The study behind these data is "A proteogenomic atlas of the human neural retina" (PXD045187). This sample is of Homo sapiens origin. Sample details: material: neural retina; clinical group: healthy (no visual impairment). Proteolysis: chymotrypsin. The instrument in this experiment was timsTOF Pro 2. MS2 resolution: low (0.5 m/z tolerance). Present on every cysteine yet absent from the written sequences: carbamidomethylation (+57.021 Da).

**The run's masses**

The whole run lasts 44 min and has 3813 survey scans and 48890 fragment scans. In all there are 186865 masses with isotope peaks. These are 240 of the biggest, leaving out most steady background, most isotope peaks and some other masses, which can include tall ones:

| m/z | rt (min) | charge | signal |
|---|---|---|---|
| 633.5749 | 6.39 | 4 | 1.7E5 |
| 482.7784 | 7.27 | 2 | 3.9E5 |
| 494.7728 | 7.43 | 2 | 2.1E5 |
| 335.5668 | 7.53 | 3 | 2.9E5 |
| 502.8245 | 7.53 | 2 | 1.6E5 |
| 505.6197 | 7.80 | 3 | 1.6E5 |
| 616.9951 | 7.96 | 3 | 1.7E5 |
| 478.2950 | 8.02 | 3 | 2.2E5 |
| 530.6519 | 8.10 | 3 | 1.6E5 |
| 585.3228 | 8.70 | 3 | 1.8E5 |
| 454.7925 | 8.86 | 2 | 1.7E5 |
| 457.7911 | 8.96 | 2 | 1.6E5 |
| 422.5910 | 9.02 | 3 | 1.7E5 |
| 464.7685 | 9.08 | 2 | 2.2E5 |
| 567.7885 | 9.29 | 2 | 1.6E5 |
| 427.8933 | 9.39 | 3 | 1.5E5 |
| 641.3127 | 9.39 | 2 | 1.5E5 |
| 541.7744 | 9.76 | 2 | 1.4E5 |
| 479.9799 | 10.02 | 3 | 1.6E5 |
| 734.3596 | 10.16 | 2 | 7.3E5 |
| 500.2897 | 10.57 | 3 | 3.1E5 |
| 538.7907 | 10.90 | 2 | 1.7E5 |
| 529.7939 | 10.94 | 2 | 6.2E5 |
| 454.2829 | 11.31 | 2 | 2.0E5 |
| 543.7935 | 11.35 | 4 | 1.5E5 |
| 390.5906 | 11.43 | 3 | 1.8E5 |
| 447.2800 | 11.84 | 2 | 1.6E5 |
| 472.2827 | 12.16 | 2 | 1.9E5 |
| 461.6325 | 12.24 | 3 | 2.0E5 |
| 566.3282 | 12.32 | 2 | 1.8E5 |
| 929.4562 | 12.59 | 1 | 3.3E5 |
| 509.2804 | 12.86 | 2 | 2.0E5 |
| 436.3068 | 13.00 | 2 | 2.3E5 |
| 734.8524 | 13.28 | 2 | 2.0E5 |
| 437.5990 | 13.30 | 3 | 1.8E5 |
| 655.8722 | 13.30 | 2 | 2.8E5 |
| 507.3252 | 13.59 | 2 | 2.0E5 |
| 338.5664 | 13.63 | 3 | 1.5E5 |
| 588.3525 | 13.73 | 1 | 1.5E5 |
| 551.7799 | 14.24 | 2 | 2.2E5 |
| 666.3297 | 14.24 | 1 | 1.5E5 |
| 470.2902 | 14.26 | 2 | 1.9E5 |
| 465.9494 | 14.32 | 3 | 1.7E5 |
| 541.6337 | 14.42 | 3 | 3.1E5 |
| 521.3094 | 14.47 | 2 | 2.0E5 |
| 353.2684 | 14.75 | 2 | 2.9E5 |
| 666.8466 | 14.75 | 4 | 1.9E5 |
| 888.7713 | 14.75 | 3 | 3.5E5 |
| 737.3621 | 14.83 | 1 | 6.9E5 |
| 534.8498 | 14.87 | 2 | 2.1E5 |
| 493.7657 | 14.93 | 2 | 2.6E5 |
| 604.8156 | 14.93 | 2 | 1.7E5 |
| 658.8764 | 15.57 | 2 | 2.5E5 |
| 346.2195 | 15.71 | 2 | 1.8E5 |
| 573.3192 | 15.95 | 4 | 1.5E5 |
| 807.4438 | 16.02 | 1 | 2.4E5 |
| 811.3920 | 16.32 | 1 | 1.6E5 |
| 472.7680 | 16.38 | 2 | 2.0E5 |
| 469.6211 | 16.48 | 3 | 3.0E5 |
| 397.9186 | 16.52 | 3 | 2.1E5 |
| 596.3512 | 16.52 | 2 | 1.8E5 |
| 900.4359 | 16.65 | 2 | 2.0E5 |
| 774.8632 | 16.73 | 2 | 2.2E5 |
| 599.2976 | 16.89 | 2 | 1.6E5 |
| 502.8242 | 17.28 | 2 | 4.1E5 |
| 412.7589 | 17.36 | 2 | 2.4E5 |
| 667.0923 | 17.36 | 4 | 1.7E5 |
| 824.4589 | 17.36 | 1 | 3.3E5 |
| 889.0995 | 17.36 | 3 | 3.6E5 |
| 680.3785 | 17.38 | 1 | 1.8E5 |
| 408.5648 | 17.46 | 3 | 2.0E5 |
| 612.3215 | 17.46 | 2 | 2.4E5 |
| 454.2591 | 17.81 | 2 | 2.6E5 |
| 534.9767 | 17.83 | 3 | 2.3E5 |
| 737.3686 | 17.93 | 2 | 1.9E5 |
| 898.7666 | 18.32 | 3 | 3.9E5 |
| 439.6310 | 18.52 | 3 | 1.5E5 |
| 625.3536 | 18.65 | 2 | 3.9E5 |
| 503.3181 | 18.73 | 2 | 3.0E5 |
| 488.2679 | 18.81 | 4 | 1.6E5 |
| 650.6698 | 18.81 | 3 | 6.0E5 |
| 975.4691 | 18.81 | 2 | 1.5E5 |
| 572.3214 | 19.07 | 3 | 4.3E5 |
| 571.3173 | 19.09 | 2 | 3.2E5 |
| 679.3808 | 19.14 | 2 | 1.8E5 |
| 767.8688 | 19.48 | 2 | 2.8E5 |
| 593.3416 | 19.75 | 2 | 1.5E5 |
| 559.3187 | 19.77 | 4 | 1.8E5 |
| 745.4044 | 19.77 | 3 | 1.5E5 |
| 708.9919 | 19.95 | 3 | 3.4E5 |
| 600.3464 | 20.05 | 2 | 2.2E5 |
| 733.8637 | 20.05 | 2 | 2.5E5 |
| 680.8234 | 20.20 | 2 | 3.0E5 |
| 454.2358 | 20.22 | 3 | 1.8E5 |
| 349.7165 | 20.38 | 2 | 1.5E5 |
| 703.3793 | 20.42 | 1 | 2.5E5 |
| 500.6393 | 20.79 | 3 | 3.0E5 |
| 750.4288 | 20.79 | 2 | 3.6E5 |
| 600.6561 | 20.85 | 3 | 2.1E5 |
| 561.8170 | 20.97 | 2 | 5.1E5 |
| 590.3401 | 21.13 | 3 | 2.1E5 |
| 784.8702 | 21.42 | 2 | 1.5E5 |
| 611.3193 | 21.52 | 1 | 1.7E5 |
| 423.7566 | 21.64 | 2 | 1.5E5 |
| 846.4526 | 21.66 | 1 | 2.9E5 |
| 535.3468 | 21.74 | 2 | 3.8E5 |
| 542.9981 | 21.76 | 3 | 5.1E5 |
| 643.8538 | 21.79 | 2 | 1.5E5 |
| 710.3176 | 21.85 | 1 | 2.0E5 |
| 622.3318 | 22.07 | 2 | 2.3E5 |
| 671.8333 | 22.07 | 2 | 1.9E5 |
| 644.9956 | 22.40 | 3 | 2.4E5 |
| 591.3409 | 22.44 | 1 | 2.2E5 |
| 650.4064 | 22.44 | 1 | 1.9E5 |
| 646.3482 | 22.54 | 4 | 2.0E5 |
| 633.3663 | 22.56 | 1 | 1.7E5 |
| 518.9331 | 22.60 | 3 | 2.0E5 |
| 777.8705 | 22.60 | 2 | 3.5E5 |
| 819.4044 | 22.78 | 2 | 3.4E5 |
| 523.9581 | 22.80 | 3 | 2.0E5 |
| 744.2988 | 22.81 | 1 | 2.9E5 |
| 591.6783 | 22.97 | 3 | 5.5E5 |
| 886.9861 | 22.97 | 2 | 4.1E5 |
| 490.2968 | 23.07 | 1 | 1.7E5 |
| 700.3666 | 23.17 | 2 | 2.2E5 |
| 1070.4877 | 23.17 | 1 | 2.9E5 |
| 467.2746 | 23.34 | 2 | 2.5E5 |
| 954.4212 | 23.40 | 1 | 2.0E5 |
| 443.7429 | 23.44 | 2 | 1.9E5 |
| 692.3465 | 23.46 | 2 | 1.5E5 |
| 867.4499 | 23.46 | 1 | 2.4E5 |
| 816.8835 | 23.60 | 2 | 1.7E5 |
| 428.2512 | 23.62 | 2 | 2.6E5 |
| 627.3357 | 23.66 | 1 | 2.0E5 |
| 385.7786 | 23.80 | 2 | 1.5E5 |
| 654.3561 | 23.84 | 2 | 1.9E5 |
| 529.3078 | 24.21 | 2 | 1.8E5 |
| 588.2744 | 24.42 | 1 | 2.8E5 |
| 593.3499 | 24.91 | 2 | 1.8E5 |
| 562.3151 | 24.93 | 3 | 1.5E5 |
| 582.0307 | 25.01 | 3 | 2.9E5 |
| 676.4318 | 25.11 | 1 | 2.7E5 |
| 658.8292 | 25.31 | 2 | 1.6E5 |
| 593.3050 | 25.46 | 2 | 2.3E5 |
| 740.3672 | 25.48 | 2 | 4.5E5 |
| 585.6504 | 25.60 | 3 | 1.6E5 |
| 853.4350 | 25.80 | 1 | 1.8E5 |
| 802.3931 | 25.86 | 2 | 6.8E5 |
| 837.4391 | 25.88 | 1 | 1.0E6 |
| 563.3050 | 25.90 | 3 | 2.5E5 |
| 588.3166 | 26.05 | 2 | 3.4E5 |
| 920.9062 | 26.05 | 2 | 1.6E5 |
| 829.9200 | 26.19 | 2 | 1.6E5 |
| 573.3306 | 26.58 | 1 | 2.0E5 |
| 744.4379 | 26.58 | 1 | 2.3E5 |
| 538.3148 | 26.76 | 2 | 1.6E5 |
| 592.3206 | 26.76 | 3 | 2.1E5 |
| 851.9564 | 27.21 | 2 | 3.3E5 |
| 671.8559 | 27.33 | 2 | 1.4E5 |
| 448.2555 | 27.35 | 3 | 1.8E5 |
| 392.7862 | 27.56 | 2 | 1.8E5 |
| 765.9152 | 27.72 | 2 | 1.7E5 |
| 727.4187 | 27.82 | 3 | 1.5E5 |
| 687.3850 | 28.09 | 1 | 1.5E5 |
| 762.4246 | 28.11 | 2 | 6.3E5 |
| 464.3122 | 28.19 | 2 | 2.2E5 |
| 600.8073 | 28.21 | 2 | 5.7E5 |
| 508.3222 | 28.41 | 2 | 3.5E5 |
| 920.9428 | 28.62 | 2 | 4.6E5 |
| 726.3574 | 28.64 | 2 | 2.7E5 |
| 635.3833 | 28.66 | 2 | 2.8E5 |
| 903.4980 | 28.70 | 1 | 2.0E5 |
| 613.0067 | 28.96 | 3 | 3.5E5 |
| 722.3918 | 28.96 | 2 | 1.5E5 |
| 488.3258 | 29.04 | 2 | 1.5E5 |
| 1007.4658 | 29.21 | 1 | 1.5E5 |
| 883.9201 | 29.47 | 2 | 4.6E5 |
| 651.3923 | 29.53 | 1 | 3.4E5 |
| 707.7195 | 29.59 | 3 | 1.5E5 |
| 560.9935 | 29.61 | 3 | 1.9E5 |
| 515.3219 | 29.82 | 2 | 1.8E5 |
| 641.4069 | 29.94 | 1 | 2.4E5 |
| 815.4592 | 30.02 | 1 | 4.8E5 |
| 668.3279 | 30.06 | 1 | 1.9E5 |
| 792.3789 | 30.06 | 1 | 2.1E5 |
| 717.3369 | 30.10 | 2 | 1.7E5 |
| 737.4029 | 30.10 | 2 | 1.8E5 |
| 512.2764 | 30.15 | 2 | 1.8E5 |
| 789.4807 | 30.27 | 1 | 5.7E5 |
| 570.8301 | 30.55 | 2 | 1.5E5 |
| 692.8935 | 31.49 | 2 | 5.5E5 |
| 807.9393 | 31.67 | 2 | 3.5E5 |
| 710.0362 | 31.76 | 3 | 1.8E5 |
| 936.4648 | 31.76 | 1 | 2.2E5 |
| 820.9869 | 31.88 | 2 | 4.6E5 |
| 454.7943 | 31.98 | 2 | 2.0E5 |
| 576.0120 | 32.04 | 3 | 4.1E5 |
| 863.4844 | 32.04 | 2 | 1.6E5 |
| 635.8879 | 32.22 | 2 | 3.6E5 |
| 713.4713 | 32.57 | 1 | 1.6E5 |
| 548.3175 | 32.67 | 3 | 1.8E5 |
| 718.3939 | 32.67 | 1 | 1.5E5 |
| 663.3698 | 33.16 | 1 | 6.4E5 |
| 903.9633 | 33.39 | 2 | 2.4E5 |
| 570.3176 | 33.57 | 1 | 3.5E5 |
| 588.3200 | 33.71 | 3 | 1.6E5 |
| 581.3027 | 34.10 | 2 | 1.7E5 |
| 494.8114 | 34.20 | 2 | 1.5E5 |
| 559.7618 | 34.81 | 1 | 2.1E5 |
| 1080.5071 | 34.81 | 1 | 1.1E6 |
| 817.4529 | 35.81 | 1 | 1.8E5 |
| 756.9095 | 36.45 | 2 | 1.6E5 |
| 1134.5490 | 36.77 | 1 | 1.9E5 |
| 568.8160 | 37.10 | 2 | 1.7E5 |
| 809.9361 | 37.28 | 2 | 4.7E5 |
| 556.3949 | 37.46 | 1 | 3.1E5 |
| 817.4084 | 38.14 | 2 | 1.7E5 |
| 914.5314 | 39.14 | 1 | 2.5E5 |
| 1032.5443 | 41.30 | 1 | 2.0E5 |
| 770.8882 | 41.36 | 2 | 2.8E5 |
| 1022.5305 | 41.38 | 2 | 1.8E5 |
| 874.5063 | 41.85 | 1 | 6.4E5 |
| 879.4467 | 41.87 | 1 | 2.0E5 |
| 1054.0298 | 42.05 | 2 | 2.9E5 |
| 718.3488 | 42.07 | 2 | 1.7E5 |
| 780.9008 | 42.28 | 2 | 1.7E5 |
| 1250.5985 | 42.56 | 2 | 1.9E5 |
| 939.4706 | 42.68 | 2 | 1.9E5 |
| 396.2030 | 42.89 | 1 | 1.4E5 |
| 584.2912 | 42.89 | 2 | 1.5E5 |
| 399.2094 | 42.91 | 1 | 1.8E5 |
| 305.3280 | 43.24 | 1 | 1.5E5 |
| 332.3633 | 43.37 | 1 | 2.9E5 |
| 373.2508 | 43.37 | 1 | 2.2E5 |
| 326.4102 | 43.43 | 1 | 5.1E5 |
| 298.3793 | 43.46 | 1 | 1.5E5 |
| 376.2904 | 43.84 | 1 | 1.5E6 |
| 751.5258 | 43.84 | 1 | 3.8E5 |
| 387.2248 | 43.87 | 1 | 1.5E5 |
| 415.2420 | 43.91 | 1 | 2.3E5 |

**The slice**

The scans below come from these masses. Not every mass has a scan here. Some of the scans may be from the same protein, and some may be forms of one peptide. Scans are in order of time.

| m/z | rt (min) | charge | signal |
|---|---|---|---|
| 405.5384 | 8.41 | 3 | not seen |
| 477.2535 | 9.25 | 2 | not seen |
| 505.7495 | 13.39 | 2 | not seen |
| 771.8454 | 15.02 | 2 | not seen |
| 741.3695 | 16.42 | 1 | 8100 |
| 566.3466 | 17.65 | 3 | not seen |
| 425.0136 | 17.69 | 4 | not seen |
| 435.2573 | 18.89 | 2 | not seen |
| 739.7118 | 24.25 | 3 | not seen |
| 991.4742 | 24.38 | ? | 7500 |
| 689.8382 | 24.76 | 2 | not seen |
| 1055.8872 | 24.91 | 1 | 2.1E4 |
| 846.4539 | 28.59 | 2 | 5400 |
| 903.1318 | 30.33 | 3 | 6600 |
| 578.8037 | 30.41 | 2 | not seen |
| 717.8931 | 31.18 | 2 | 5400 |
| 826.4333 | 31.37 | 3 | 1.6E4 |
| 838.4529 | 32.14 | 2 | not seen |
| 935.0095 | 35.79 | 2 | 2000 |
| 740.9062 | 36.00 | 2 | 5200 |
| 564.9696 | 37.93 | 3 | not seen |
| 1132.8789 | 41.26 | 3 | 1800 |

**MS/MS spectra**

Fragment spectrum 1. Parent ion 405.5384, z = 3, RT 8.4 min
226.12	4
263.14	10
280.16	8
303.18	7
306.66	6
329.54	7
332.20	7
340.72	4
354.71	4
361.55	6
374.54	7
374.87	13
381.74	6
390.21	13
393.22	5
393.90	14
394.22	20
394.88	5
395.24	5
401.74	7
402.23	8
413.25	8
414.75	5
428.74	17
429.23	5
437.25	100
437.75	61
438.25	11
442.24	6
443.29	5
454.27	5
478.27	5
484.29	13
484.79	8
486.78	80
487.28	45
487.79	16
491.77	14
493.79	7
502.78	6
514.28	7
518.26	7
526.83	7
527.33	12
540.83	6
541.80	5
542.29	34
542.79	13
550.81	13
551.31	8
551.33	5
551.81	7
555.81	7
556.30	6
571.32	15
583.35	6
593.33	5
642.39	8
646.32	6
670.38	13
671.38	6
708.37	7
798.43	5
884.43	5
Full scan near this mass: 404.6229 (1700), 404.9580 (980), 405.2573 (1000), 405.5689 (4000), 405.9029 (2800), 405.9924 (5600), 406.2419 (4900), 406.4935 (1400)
Peak identities: 303.18 y(2) +HF, 390.21 y(3) +S, 518.26 y(4) +Q, 646.32 y(5) +Q, 401.74 y(6)²⁺ +R, 437.25 y(7)²⁺ +A, 486.78 y(8)²⁺ +V, 550.81 y(9)²⁺ +Q, 226.12 b(2)-NH3, 413.25 b(4) or b(7)²⁺
Call: NQVARQQSHF (99%)
Protein: Poly(rC)-binding protein 1 (PCBP1, Q15365)

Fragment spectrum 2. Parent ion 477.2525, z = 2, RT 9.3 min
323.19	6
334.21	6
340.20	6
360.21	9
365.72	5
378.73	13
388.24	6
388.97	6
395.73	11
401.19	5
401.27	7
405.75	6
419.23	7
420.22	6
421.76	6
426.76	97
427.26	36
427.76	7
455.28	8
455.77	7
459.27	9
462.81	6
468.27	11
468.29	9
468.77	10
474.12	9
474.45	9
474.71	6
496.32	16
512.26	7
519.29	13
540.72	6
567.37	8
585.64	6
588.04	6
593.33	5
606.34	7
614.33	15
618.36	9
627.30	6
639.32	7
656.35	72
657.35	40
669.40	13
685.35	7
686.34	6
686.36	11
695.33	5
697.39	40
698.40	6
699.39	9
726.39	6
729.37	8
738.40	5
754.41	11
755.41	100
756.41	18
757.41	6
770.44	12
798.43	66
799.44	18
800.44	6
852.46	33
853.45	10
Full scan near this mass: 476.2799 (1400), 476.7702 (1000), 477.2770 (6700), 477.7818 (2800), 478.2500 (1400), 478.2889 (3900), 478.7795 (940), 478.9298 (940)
Peak identities: 340.20 y(3) +ALH, 496.32 y(4) +R, 656.35 y(5) +C, 755.41 y(6) +V, 852.46 y(7) +P, 426.76 y(7)²⁺, 614.33 b(5), 685.35 b(6) +A, 798.43 b(7) +L, 639.32 y(5)-NH3, 738.40 y(6)-NH3, 770.44 a(7), 468.27 parent-H2O²⁺, 657.35 y(5) isotope, 756.41 y(6) isotope, 799.44 b(7) isotope, 853.45 y(7) isotope
Call: TPVCRALH (99%)
Protein: Platelet-activating factor acetylhydrolase IB subunit alpha1 (PAFAH1B3, Q15102)

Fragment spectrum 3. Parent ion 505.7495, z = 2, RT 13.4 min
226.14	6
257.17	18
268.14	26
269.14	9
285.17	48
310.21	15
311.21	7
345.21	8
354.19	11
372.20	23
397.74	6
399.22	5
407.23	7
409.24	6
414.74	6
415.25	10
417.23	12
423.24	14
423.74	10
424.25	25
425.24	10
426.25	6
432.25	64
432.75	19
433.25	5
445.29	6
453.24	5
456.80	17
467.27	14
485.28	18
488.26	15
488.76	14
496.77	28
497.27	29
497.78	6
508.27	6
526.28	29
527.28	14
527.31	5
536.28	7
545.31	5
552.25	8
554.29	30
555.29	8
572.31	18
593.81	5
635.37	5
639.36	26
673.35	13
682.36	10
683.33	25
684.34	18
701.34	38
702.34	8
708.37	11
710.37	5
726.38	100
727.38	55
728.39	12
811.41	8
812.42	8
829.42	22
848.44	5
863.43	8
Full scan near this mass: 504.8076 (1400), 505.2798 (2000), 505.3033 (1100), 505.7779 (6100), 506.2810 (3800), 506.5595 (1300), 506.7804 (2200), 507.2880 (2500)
Peak identities: 310.21 y(2) +KY, 526.28 y(4) +SE, 639.36 y(5) +L, 726.38 y(6) +S, 863.43 y(7) +H, 432.25 y(7)²⁺, 285.17 b(2) +FH, 372.20 b(3) +S, 485.28 b(4) +L, 572.31 b(5) +S, 701.34 b(6) +E, 829.42 b(7) +K, 508.27 y(4)-H2O, 708.37 y(6)-H2O, 354.19 b(3)-H2O, 467.27 b(4)-H2O, 554.29 b(5)-H2O, 683.33 b(6)-H2O, 811.41 b(7)-H2O, 257.17 a(2), 673.35 a(6), 496.77 parent-H2O²⁺, 527.28 y(4) isotope, 702.34 b(6) isotope, 727.38 y(6) isotope
Call: FHSLSEKY (99%)
Protein: Thioredoxin (TXN, P10599)

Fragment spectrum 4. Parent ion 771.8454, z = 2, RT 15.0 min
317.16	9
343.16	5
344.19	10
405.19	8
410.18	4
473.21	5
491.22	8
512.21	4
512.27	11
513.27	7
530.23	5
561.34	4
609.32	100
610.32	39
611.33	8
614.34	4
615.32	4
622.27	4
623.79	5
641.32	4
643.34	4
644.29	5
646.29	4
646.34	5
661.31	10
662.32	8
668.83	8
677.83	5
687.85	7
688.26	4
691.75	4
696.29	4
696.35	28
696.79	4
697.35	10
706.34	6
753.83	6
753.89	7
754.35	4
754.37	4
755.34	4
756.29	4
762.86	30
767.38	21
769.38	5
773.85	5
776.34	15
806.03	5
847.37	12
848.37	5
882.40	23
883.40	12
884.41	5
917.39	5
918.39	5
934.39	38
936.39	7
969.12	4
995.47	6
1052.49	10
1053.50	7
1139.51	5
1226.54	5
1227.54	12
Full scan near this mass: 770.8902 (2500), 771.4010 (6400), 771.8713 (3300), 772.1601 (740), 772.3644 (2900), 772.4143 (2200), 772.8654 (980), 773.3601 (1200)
Peak identities: 344.19 y(3) +STH, 512.27 y(5) +PA, 609.32 y(6) +P, 696.35 y(7) +S, 767.38 y(8) +A, 882.40 y(9) +D, 995.47 y(10) +L, 1052.49 y(11) +G, 1139.51 y(12) +S, 1226.54 y(13) +S, 677.83 y(14)²⁺ +Q, 706.34 y(15)²⁺ +G, 317.16 b(3) +MGQ, 491.22 b(5) +SS, 661.31 b(7) +GL, 776.34 b(8) +D, 847.37 b(9) +A, 934.39 b(10) +S, 473.21 b(5)-H2O, 530.23 b(6)-H2O, 643.34 b(7)-H2O, 644.29 b(7)-NH3, 917.39 b(10)-NH3, 762.86 parent-H2O²⁺, 610.32 y(6) isotope, 848.37 b(9) isotope, 883.40 y(9) isotope, 1053.50 y(11) isotope
Call: MGQSSGLDASPPASTH (99%)
Protein: Poly(rC)-binding protein 3 (PCBP3, P57721)

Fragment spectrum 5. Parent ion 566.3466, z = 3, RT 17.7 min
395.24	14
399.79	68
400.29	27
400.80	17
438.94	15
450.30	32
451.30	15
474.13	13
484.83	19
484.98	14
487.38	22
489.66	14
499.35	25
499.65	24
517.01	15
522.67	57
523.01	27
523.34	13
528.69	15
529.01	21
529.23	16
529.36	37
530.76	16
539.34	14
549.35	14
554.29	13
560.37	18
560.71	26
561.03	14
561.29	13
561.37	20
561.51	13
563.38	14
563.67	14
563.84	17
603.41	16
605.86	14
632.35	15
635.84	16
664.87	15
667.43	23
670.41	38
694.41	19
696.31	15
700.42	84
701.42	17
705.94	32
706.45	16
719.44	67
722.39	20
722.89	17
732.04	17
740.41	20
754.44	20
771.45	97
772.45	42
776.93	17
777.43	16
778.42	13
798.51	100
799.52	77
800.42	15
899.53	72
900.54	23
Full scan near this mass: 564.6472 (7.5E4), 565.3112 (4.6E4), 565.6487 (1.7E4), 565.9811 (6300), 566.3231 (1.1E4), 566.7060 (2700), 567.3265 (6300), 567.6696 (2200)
Peak identities: 487.38 y(4), 701.42 y(6) +VD, 399.79 y(7)²⁺ +P, 563.84 y(10)²⁺ +EAK, 700.42 b(6), 771.45 b(7) +A, 899.53 b(8) +K, 450.30 b(8)²⁺, 719.44 b(13)²⁺, 522.67 b(14)³⁺ +K, 798.51 y(7) or y(14)²⁺, 772.45 b(7) isotope, 900.54 b(8) isotope
Call: TVRLTEAKPVDKVKL (99%)
Protein: Large ribosomal subunit protein bL12m (MRPL12, P52815)

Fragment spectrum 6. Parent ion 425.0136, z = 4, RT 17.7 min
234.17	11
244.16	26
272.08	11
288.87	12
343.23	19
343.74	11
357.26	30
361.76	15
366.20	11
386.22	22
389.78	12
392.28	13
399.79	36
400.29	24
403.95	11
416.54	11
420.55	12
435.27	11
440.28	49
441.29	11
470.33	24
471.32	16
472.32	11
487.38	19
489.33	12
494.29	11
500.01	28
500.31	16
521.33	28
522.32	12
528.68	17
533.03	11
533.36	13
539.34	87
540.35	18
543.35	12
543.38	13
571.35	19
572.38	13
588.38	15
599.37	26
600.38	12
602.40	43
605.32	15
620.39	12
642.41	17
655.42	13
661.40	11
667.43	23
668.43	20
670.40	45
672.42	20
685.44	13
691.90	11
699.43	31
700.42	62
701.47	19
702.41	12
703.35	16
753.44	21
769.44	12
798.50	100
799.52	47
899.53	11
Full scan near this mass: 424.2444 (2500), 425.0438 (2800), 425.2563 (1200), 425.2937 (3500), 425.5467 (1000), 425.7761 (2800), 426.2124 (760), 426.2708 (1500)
Same neutral mass as scan 5, at another charge and at about the same time. Shared peaks include scan 5's b(6), b(8), y(4), y(6) and y(7)²⁺.
Peak identities: 487.38 y(4), 602.40 y(5) +D, 701.47 y(6) +V, 399.79 y(7)²⁺ +P, 357.26 b(3) +TVR, 470.33 b(4) +L, 571.35 b(5) +T, 700.42 b(6) +E, 386.22 b(7)²⁺ +A, 899.53 b(8) +K, 753.44 b(7)-H2O, 539.34 b(10)-H2O²⁺, 543.38 a(5), 672.42 a(6), 798.50 y(7) or y(14)²⁺
Call: TVRLTEAKPVDKVKL (99%)
Protein: Large ribosomal subunit protein bL12m (MRPL12, P52815)

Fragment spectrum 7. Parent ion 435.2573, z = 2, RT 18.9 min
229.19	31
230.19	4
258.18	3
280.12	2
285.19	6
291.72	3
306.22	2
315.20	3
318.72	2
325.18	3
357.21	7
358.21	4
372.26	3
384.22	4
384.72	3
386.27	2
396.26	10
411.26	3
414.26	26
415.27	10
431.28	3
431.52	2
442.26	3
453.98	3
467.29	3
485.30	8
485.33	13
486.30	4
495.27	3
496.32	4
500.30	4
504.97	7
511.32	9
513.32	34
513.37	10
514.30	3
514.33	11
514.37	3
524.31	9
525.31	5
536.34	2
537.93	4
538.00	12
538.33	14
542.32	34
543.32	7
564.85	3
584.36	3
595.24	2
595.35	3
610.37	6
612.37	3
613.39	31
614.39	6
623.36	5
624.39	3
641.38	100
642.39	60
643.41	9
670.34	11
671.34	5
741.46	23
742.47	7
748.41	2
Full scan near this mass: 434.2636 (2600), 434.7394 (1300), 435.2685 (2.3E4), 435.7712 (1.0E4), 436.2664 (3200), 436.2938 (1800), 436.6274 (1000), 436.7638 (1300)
Peak identities: 229.19 y(2) +PL, 513.32 y(5) +KGV, 642.39 y(6) +E, 741.46 y(7) +V, 357.21 b(4), 485.33 b(5) +K, 542.32 b(6) +G, 641.38 b(7) +V, 496.32 y(5)-NH3, 467.29 b(5)-H2O, 524.31 b(6)-H2O, 623.36 b(7)-H2O, 486.30 b(5) isotope, 543.32 b(6) isotope, 643.41 y(6) isotope, 742.47 y(7) isotope
Call: GAVEKGVPL (90%); DLQVGKPL (5%)
Another sequence also explains some of the peaks.

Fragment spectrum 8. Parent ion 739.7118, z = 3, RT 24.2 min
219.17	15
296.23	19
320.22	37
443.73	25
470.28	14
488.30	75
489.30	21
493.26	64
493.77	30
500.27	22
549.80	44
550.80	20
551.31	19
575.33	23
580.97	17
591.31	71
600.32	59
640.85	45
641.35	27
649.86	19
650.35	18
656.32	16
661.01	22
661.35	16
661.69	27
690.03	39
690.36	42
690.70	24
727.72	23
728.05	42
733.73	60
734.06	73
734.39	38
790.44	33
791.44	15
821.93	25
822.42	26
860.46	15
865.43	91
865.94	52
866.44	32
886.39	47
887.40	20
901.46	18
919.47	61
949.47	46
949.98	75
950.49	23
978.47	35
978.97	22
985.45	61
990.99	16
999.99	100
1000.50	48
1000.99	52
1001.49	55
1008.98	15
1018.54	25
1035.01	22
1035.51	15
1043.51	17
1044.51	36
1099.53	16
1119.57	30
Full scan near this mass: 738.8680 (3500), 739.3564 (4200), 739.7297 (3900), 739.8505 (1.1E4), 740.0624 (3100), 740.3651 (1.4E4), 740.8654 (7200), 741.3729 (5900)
Peak identities: 219.17 y(2) +SL, 320.22 y(3) +T, 488.30 y(5) +PA, 575.33 y(6) +S, 790.44 y(8) +KS, 919.47 y(9) +E, 1018.54 y(10) +V, 1119.57 y(11) +T, 656.32 b(6), 886.39 b(8) +TE, 443.73 b(8)²⁺, 985.45 b(9) +V, 493.26 b(9)²⁺, 549.80 b(10)²⁺ +I, 600.32 b(11)²⁺ +T, 649.86 b(12)²⁺ +V, 821.93 b(15)²⁺ +EKS, 865.43 b(16)²⁺ +S, 949.98 b(18)²⁺ +PA, 999.99 b(19)²⁺ +T, 1043.51 b(20)²⁺ +S, 470.28 y(5)-H2O, 901.46 y(9)-H2O, 551.31 y(11)-H2O²⁺, 990.99 b(19)-H2O²⁺, 1035.01 b(20)-NH3²⁺ or b(20)-H2O²⁺, 734.06 parent-H2O³⁺, 489.30 y(5) isotope, 791.44 y(8) isotope
Call: GTREPDTEVITVEKSSPATSL (99%)
Protein: Bcl-2-like protein 13 (BCL2L13, Q9BXK5)

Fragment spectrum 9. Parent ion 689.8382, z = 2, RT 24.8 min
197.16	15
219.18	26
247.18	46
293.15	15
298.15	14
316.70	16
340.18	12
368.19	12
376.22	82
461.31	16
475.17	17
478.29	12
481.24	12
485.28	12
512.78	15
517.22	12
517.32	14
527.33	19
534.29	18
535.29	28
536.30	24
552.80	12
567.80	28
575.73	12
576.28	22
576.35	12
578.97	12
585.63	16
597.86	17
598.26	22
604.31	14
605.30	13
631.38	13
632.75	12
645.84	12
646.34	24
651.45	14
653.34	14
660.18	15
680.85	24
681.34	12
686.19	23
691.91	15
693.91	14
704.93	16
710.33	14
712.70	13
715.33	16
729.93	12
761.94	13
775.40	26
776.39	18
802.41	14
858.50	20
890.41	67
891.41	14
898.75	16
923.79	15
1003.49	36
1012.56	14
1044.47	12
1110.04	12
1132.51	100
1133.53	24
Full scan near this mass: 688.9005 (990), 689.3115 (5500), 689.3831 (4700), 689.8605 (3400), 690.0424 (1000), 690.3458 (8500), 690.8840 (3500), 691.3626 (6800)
Peak identities: 517.32 y(5), 646.34 y(6) +E, 775.40 y(7) +E, 890.41 y(8) +D, 1003.49 y(9) +L, 1132.51 y(10) +E, 247.18 b(2) +FV, 376.22 b(3) +E, 604.31 b(5) +LD, 715.33 b(6)-H2O, 219.18 a(2), 461.31 a(4), 576.28 a(5), 680.85 parent-H2O²⁺, 891.41 y(8) isotope, 1133.53 y(10) isotope
Call: FVELDEEEVKAA (99%)
Protein: Bcl-2-like protein 13 (BCL2L13, Q9BXK5)

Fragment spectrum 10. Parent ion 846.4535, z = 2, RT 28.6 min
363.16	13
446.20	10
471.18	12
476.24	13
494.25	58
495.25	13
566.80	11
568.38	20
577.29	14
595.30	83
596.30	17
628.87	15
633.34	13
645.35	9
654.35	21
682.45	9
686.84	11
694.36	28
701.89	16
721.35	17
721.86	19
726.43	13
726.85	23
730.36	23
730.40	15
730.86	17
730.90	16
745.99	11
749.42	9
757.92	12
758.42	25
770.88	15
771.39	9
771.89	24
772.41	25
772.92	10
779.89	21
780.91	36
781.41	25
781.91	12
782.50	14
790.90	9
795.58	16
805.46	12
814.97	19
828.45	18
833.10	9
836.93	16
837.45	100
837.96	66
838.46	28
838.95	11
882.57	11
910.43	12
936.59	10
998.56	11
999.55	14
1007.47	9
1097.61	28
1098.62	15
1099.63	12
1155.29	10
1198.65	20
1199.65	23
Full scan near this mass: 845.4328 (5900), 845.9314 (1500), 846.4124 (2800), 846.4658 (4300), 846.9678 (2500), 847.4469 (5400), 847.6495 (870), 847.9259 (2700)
Peak identities: 494.25 y(5), 595.30 y(6) +T, 694.36 y(7) +V, 910.43 y(9) +SE, 568.38 b(5), 782.50 b(7) +LT, 998.56 b(9) +SE, 1097.61 b(10) +V, 1198.65 b(11) +T, 476.24 y(5)-H2O, 577.29 y(6)-H2O, 780.91 b(15)²⁺ or y(15)-H2O²⁺, 837.45 parent-H2O²⁺, 495.25 y(5) isotope, 596.30 y(6) isotope, 1098.62 b(10) isotope
Call: LINARLTSEVTGM[+15.9949]GTL (99%)
Protein: Poly(rC)-binding protein 3 (PCBP3, P57721)

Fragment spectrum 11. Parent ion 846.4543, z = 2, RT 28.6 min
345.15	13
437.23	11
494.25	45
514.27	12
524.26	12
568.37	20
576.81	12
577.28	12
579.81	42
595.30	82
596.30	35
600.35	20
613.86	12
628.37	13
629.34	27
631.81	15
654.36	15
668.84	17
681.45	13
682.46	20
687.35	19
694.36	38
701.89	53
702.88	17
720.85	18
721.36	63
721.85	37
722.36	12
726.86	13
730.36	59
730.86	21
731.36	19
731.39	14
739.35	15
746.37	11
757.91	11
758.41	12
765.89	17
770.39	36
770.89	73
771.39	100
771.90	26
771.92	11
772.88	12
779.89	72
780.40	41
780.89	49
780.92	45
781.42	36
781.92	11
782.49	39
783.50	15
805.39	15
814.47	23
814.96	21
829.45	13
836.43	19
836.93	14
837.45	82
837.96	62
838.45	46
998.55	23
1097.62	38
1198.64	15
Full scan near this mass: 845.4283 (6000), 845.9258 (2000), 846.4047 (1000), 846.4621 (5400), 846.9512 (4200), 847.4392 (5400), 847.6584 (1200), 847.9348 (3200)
The same precursor as scan 10 and at about the same time. The peaks in common include scan 10's b(5), b(7), b(9), b(10), b(11), y(5), y(6) and y(7).
Peak identities: 437.23 y(4), 494.25 y(5) +G, 595.30 y(6) +T, 694.36 y(7) +V, 568.37 b(5), 681.45 b(6) +L, 782.49 b(7) +T, 998.55 b(9) +SE, 1097.62 b(10) +V, 1198.64 b(11) +T, 701.89 b(13)²⁺ +GM[+15.9949], 730.36 b(14)²⁺ +G, 577.28 y(6)-H2O, 805.39 y(8)-H2O, 837.45 parent-H2O²⁺, 596.30 y(6) isotope, 783.50 b(7) isotope
Call: LINARLTSEVTGM[+15.9949]GTL (99%)
Protein: Poly(rC)-binding protein 3 (PCBP3, P57721)

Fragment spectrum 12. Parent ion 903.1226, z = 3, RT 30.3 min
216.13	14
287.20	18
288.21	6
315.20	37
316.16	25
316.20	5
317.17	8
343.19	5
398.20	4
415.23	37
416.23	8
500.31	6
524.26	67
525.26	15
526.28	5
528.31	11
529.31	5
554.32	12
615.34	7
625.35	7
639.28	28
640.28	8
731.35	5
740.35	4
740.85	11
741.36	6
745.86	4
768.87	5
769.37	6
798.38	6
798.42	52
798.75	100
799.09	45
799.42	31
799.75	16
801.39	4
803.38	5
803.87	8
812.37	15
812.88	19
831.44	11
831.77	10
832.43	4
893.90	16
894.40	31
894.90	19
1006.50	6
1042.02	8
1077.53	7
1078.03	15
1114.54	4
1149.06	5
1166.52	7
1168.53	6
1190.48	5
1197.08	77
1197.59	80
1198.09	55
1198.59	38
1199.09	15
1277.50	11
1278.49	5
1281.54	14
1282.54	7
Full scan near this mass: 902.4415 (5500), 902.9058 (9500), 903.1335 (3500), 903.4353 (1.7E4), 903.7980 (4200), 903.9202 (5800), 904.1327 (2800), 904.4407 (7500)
Peak identities: 1042.02 y(18)²⁺, 1078.03 y(19)²⁺ +A, 1197.59 y(22)²⁺ +PAA, 798.75 y(22)³⁺, 831.44 y(23)³⁺ +V, 216.13 b(3) +SGA, 315.20 b(4) +V, 554.32 b(7) +PAA, 625.35 b(8) +A, 287.20 a(4)
Call: SGAVPAAAAQEAVEEDIPIAKERTHF (90%)
Protein: Large ribosomal subunit protein bL12m (MRPL12, P52815)

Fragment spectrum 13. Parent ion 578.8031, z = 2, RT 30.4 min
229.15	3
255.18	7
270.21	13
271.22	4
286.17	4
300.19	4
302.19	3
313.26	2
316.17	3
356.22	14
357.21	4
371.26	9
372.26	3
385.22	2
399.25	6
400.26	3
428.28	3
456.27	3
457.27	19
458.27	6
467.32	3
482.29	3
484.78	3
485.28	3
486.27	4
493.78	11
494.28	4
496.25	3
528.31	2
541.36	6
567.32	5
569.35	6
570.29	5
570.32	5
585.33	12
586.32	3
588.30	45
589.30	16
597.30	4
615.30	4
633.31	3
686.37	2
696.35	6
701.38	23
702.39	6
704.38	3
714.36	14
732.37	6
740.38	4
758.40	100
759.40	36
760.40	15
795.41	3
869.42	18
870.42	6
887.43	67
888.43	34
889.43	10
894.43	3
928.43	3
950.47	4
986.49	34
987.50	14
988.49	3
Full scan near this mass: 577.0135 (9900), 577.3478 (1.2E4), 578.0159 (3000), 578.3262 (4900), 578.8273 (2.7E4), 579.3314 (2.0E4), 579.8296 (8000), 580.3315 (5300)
Peak identities: 255.18 y(2) +VH, 356.22 y(3) +T, 457.27 y(4) +T, 588.30 y(5) +M, 701.38 y(6) +L, 758.40 y(7) +G, 887.43 y(8) +E, 986.49 y(9) +V, 493.78 y(9)²⁺, 270.21 b(3) +GIV, 399.25 b(4) +E, 456.27 b(5) +G, 569.35 b(6) +L, 740.38 y(7)-H2O, 869.42 y(8)-H2O, 371.26 a(4), 428.28 a(5), 357.21 y(3) isotope, 458.27 y(4) isotope, 589.30 y(5) isotope, 702.39 y(6) isotope, 759.40 y(7) isotope, 870.42 y(8)-H2O isotope, 888.43 y(8) isotope, 987.50 y(9) isotope
Call: GIVEGLMTTVH (90%)
Protein: Glyceraldehyde-3-phosphate dehydrogenase (GAPDH, P04406) (or a close relative)

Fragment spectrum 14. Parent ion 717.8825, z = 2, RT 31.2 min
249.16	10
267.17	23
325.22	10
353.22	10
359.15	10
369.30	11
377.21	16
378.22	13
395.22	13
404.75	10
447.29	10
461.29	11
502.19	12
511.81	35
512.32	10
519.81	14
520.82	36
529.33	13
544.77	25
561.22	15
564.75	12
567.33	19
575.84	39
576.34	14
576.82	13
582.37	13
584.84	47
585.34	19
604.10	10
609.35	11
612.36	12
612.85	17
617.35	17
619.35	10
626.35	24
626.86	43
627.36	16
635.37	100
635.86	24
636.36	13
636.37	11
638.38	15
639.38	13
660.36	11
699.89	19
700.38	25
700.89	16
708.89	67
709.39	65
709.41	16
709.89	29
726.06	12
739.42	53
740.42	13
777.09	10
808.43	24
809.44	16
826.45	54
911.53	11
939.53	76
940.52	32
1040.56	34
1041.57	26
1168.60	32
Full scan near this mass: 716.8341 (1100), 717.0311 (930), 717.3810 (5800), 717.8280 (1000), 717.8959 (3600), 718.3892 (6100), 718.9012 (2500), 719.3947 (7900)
Peak identities: 267.17 y(2) +TF, 395.22 y(3) +Q, 609.35 y(5) +LT, 369.30 b(3) +VRL, 638.38 b(6) +PDG, 739.42 b(7) +T, 826.45 b(8) +S, 939.53 b(9) +L, 1040.56 b(10) +T, 520.82 b(10)²⁺, 1168.60 b(11) +Q, 584.84 b(11)²⁺, 635.37 b(12)²⁺ +T, 249.16 y(2)-H2O, 377.21 y(3)-H2O, 808.43 b(8)-H2O, 911.53 a(9), 708.89 parent-H2O²⁺, 740.42 b(7) isotope, 940.52 b(9) isotope, 1041.57 b(10) isotope
Call: VRLPDGTSLTQTF (99%)
Protein: UBX domain-containing protein 1 (UBXN1, Q04323)

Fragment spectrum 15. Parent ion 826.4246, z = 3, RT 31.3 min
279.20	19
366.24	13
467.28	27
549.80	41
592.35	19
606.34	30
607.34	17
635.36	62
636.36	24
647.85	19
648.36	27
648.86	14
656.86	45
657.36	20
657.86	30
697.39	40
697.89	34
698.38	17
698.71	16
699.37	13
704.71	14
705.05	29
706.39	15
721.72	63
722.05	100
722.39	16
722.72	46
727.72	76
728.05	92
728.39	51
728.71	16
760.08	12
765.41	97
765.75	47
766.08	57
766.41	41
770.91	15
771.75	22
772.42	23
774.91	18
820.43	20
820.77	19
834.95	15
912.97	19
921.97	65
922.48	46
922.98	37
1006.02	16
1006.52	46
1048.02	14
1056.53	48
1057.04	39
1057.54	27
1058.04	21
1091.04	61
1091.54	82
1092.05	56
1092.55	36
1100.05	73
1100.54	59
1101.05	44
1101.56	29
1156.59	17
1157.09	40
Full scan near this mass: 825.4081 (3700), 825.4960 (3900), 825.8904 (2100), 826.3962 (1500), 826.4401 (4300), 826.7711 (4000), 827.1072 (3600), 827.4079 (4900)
Peak identities: 279.20 y(2) +LF, 366.24 y(3) +S, 467.28 y(4) +T, 635.36 y(6) +PA, 722.39 y(7) +S, 549.80 b(10)²⁺, 606.34 b(11)²⁺ +I, 656.86 b(12)²⁺ +T, 706.39 b(13)²⁺ +V, 770.91 b(14)²⁺ +E, 834.95 b(15)²⁺ +K, 921.97 b(17)²⁺ +SS, 1006.52 b(19)²⁺ +PA, 1056.53 b(20)²⁺ +T, 705.05 b(20)³⁺, 1100.05 b(21)²⁺ +S, 1157.09 b(22)²⁺ +L, 771.75 b(22)³⁺, 820.77 parent-H2O³⁺
Call: LGTREPDTEVITVEKSSPATSLF (99%)
Protein: Bcl-2-like protein 13 (BCL2L13, Q9BXK5)

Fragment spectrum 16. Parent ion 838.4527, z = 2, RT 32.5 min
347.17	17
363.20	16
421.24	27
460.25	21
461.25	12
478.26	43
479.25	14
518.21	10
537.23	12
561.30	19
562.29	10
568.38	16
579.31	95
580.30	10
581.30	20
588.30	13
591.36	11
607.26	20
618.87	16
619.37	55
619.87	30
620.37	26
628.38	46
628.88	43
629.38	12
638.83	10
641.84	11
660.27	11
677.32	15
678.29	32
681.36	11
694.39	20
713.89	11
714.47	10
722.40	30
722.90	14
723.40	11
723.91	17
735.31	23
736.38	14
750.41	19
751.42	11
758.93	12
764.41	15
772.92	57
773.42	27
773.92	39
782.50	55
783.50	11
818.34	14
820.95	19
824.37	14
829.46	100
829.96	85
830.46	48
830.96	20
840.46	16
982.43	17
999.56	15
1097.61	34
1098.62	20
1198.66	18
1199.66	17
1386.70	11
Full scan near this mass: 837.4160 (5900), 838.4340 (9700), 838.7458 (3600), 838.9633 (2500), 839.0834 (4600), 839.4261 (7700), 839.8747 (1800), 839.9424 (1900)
Compared with scan 10, this peptide measures about 16.00 Da lighter. The peaks in common include scan 10's b(5), b(7), b(10) and b(11). Shifted by that mass: that scan's y(5) to 478.26, y(6) to 579.31, y(7) to 678.29.
Peak identities: 421.24 y(4), 478.26 y(5) +G, 579.31 y(6) +T, 678.29 y(7) +V, 568.38 b(5), 681.36 b(6) +L, 782.50 b(7) +T, 1097.61 b(10) +SEV, 1198.66 b(11) +T, 628.38 b(12)²⁺ +G, 1386.70 b(13) +M, 722.40 b(14)²⁺ +G, 460.25 y(5)-H2O, 561.30 y(6)-H2O, 764.41 b(7)-H2O, 772.92 b(15)²⁺ or y(15)-H2O²⁺, 829.46 parent-H2O²⁺, 479.25 y(5) isotope, 580.30 y(6) isotope, 783.50 b(7) isotope, 1098.62 b(10) isotope, 1199.66 b(11) isotope
Call: LINARLTSEVTGMGTL (99%)
Protein: Poly(rC)-binding protein 3 (PCBP3, P57721)

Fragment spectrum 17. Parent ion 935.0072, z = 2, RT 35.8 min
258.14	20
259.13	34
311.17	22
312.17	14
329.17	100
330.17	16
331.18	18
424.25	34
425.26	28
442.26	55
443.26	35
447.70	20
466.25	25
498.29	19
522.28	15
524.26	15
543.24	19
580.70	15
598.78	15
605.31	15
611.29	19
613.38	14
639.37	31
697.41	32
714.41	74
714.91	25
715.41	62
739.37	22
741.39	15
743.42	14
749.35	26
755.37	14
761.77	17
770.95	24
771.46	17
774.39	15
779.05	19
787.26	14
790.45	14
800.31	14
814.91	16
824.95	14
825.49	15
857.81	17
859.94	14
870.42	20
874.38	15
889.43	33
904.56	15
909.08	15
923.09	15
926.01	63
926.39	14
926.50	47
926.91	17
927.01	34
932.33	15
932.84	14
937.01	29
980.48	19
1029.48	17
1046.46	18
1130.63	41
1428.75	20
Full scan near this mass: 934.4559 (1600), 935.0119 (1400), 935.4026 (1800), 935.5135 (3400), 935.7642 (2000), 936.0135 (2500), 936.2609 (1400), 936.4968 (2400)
Peak identities: no assignments
Call: none found

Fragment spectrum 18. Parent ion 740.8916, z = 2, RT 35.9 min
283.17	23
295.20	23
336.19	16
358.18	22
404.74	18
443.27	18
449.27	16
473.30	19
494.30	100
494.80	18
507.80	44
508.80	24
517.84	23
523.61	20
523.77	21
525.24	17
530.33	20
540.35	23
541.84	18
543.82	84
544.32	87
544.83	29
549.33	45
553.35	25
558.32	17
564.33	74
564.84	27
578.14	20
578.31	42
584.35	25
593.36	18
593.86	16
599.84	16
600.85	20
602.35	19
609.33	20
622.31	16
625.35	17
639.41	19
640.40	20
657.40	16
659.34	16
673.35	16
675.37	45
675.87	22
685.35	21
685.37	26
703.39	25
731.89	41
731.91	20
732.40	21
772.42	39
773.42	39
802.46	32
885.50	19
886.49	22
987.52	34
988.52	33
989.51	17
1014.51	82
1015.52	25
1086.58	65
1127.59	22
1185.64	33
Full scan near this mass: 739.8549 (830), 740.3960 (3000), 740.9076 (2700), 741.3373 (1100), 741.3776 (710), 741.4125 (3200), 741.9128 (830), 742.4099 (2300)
Peak identities: no assignments
Call: no reliable match

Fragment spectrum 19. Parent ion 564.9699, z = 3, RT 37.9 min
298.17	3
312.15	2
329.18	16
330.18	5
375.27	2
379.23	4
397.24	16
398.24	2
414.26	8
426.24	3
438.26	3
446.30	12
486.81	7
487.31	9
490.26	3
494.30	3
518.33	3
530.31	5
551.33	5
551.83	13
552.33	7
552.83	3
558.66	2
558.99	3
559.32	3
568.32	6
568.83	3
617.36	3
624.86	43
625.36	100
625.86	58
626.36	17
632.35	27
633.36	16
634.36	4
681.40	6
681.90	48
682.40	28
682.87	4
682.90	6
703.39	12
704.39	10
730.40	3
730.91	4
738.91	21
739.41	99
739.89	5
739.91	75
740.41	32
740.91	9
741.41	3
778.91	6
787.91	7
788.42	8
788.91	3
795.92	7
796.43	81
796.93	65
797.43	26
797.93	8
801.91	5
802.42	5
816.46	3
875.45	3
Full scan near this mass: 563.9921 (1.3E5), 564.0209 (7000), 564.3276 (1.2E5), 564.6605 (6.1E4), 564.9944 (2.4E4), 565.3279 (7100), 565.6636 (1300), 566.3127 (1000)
Peak identities: no assignments
Call: not identified

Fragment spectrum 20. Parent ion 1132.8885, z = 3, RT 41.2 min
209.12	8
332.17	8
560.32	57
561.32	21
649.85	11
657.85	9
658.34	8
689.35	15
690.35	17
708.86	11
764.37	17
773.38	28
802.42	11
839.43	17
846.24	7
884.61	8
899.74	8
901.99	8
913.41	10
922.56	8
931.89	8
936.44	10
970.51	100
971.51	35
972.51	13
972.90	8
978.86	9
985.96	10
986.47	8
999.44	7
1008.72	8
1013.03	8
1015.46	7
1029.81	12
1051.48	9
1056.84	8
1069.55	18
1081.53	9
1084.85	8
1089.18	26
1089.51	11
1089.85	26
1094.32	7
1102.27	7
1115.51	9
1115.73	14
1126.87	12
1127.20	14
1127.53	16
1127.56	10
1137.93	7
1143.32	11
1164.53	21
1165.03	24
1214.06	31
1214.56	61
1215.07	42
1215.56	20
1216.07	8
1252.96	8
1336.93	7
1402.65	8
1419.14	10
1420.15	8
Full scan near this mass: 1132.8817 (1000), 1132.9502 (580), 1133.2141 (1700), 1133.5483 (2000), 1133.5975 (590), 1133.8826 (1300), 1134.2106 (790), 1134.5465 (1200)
Peak identities: 560.32 y(5), 689.35 y(6) +E, 802.42 y(7) +L, 970.51 y(9) +PA, 1069.55 y(10) +V, 657.85 b(12)²⁺, 936.44 b(17)²⁺, 985.96 b(18)²⁺ +V, 1115.51 b(20)²⁺ +EE, 1165.03 b(21)²⁺ +V, 1214.56 b(22)²⁺ +V, 1419.14 b(26)²⁺, 1051.48 y(10)-H2O, 1127.20 parent-H2O³⁺, 561.32 y(5) isotope, 971.51 y(9) isotope
Call: VELDEEEVKAATTEPTEVEEVVPALEPTETL (90%)
Protein: Bcl-2-like protein 13 (BCL2L13, Q9BXK5)

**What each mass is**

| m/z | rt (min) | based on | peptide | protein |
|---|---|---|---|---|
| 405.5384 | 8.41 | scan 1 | NQVARQQSHF | PCBP1 |
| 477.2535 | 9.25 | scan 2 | TPVCRALH | PAFAH1B3 |
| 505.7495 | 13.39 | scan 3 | FHSLSEKY | TXN |
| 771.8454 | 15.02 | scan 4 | MGQSSGLDASPPASTH | PCBP3 |
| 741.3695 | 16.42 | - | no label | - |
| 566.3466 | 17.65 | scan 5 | TVRLTEAKPVDKVKL | MRPL12 |
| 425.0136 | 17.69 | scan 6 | TVRLTEAKPVDKVKL | MRPL12 |
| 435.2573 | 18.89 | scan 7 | GAVEKGVPL | - |
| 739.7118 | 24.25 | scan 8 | GTREPDTEVITVEKSSPATSL | BCL2L13 |
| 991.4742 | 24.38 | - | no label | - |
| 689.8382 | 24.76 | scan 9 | FVELDEEEVKAA | BCL2L13 |
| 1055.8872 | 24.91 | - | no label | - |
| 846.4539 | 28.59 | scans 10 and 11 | LINARLTSEVTGM[+15.9949]GTL | PCBP3 |
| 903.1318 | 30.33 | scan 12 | SGAVPAAAAQEAVEEDIPIAKERTHF | MRPL12 |
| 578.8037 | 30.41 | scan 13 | GIVEGLMTTVH | GAPDH (or a close relative) |
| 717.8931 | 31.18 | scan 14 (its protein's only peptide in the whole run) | VRLPDGTSLTQTF | UBXN1 (rests on one peptide) |
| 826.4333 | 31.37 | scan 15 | LGTREPDTEVITVEKSSPATSLF | BCL2L13 |
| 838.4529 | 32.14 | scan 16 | LINARLTSEVTGMGTL | PCBP3 |
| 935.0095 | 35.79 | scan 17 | no label | - |
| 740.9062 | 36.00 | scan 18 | no label | - |
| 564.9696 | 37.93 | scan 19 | no label | - |
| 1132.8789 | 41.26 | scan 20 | VELDEEEVKAATTEPTEVEEVVPALEPTETL | BCL2L13 |

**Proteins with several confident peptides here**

- Scans 4, 10, 11 and 16: 2 peptides of Poly(rC)-binding protein 3 (PCBP3, P57721). These scans cover residues 281-296 and 356-371 of its 371 residues.
- Scans 5, 6 and 12: 2 peptides of Large ribosomal subunit protein bL12m (MRPL12, P52815). These scans cover residues 105-145 of its 198 residues.
- Scans 8, 9, 15 and 20: 4 peptides of Bcl-2-like protein 13 (BCL2L13, Q9BXK5). These scans cover residues 355-408 of its 485 residues.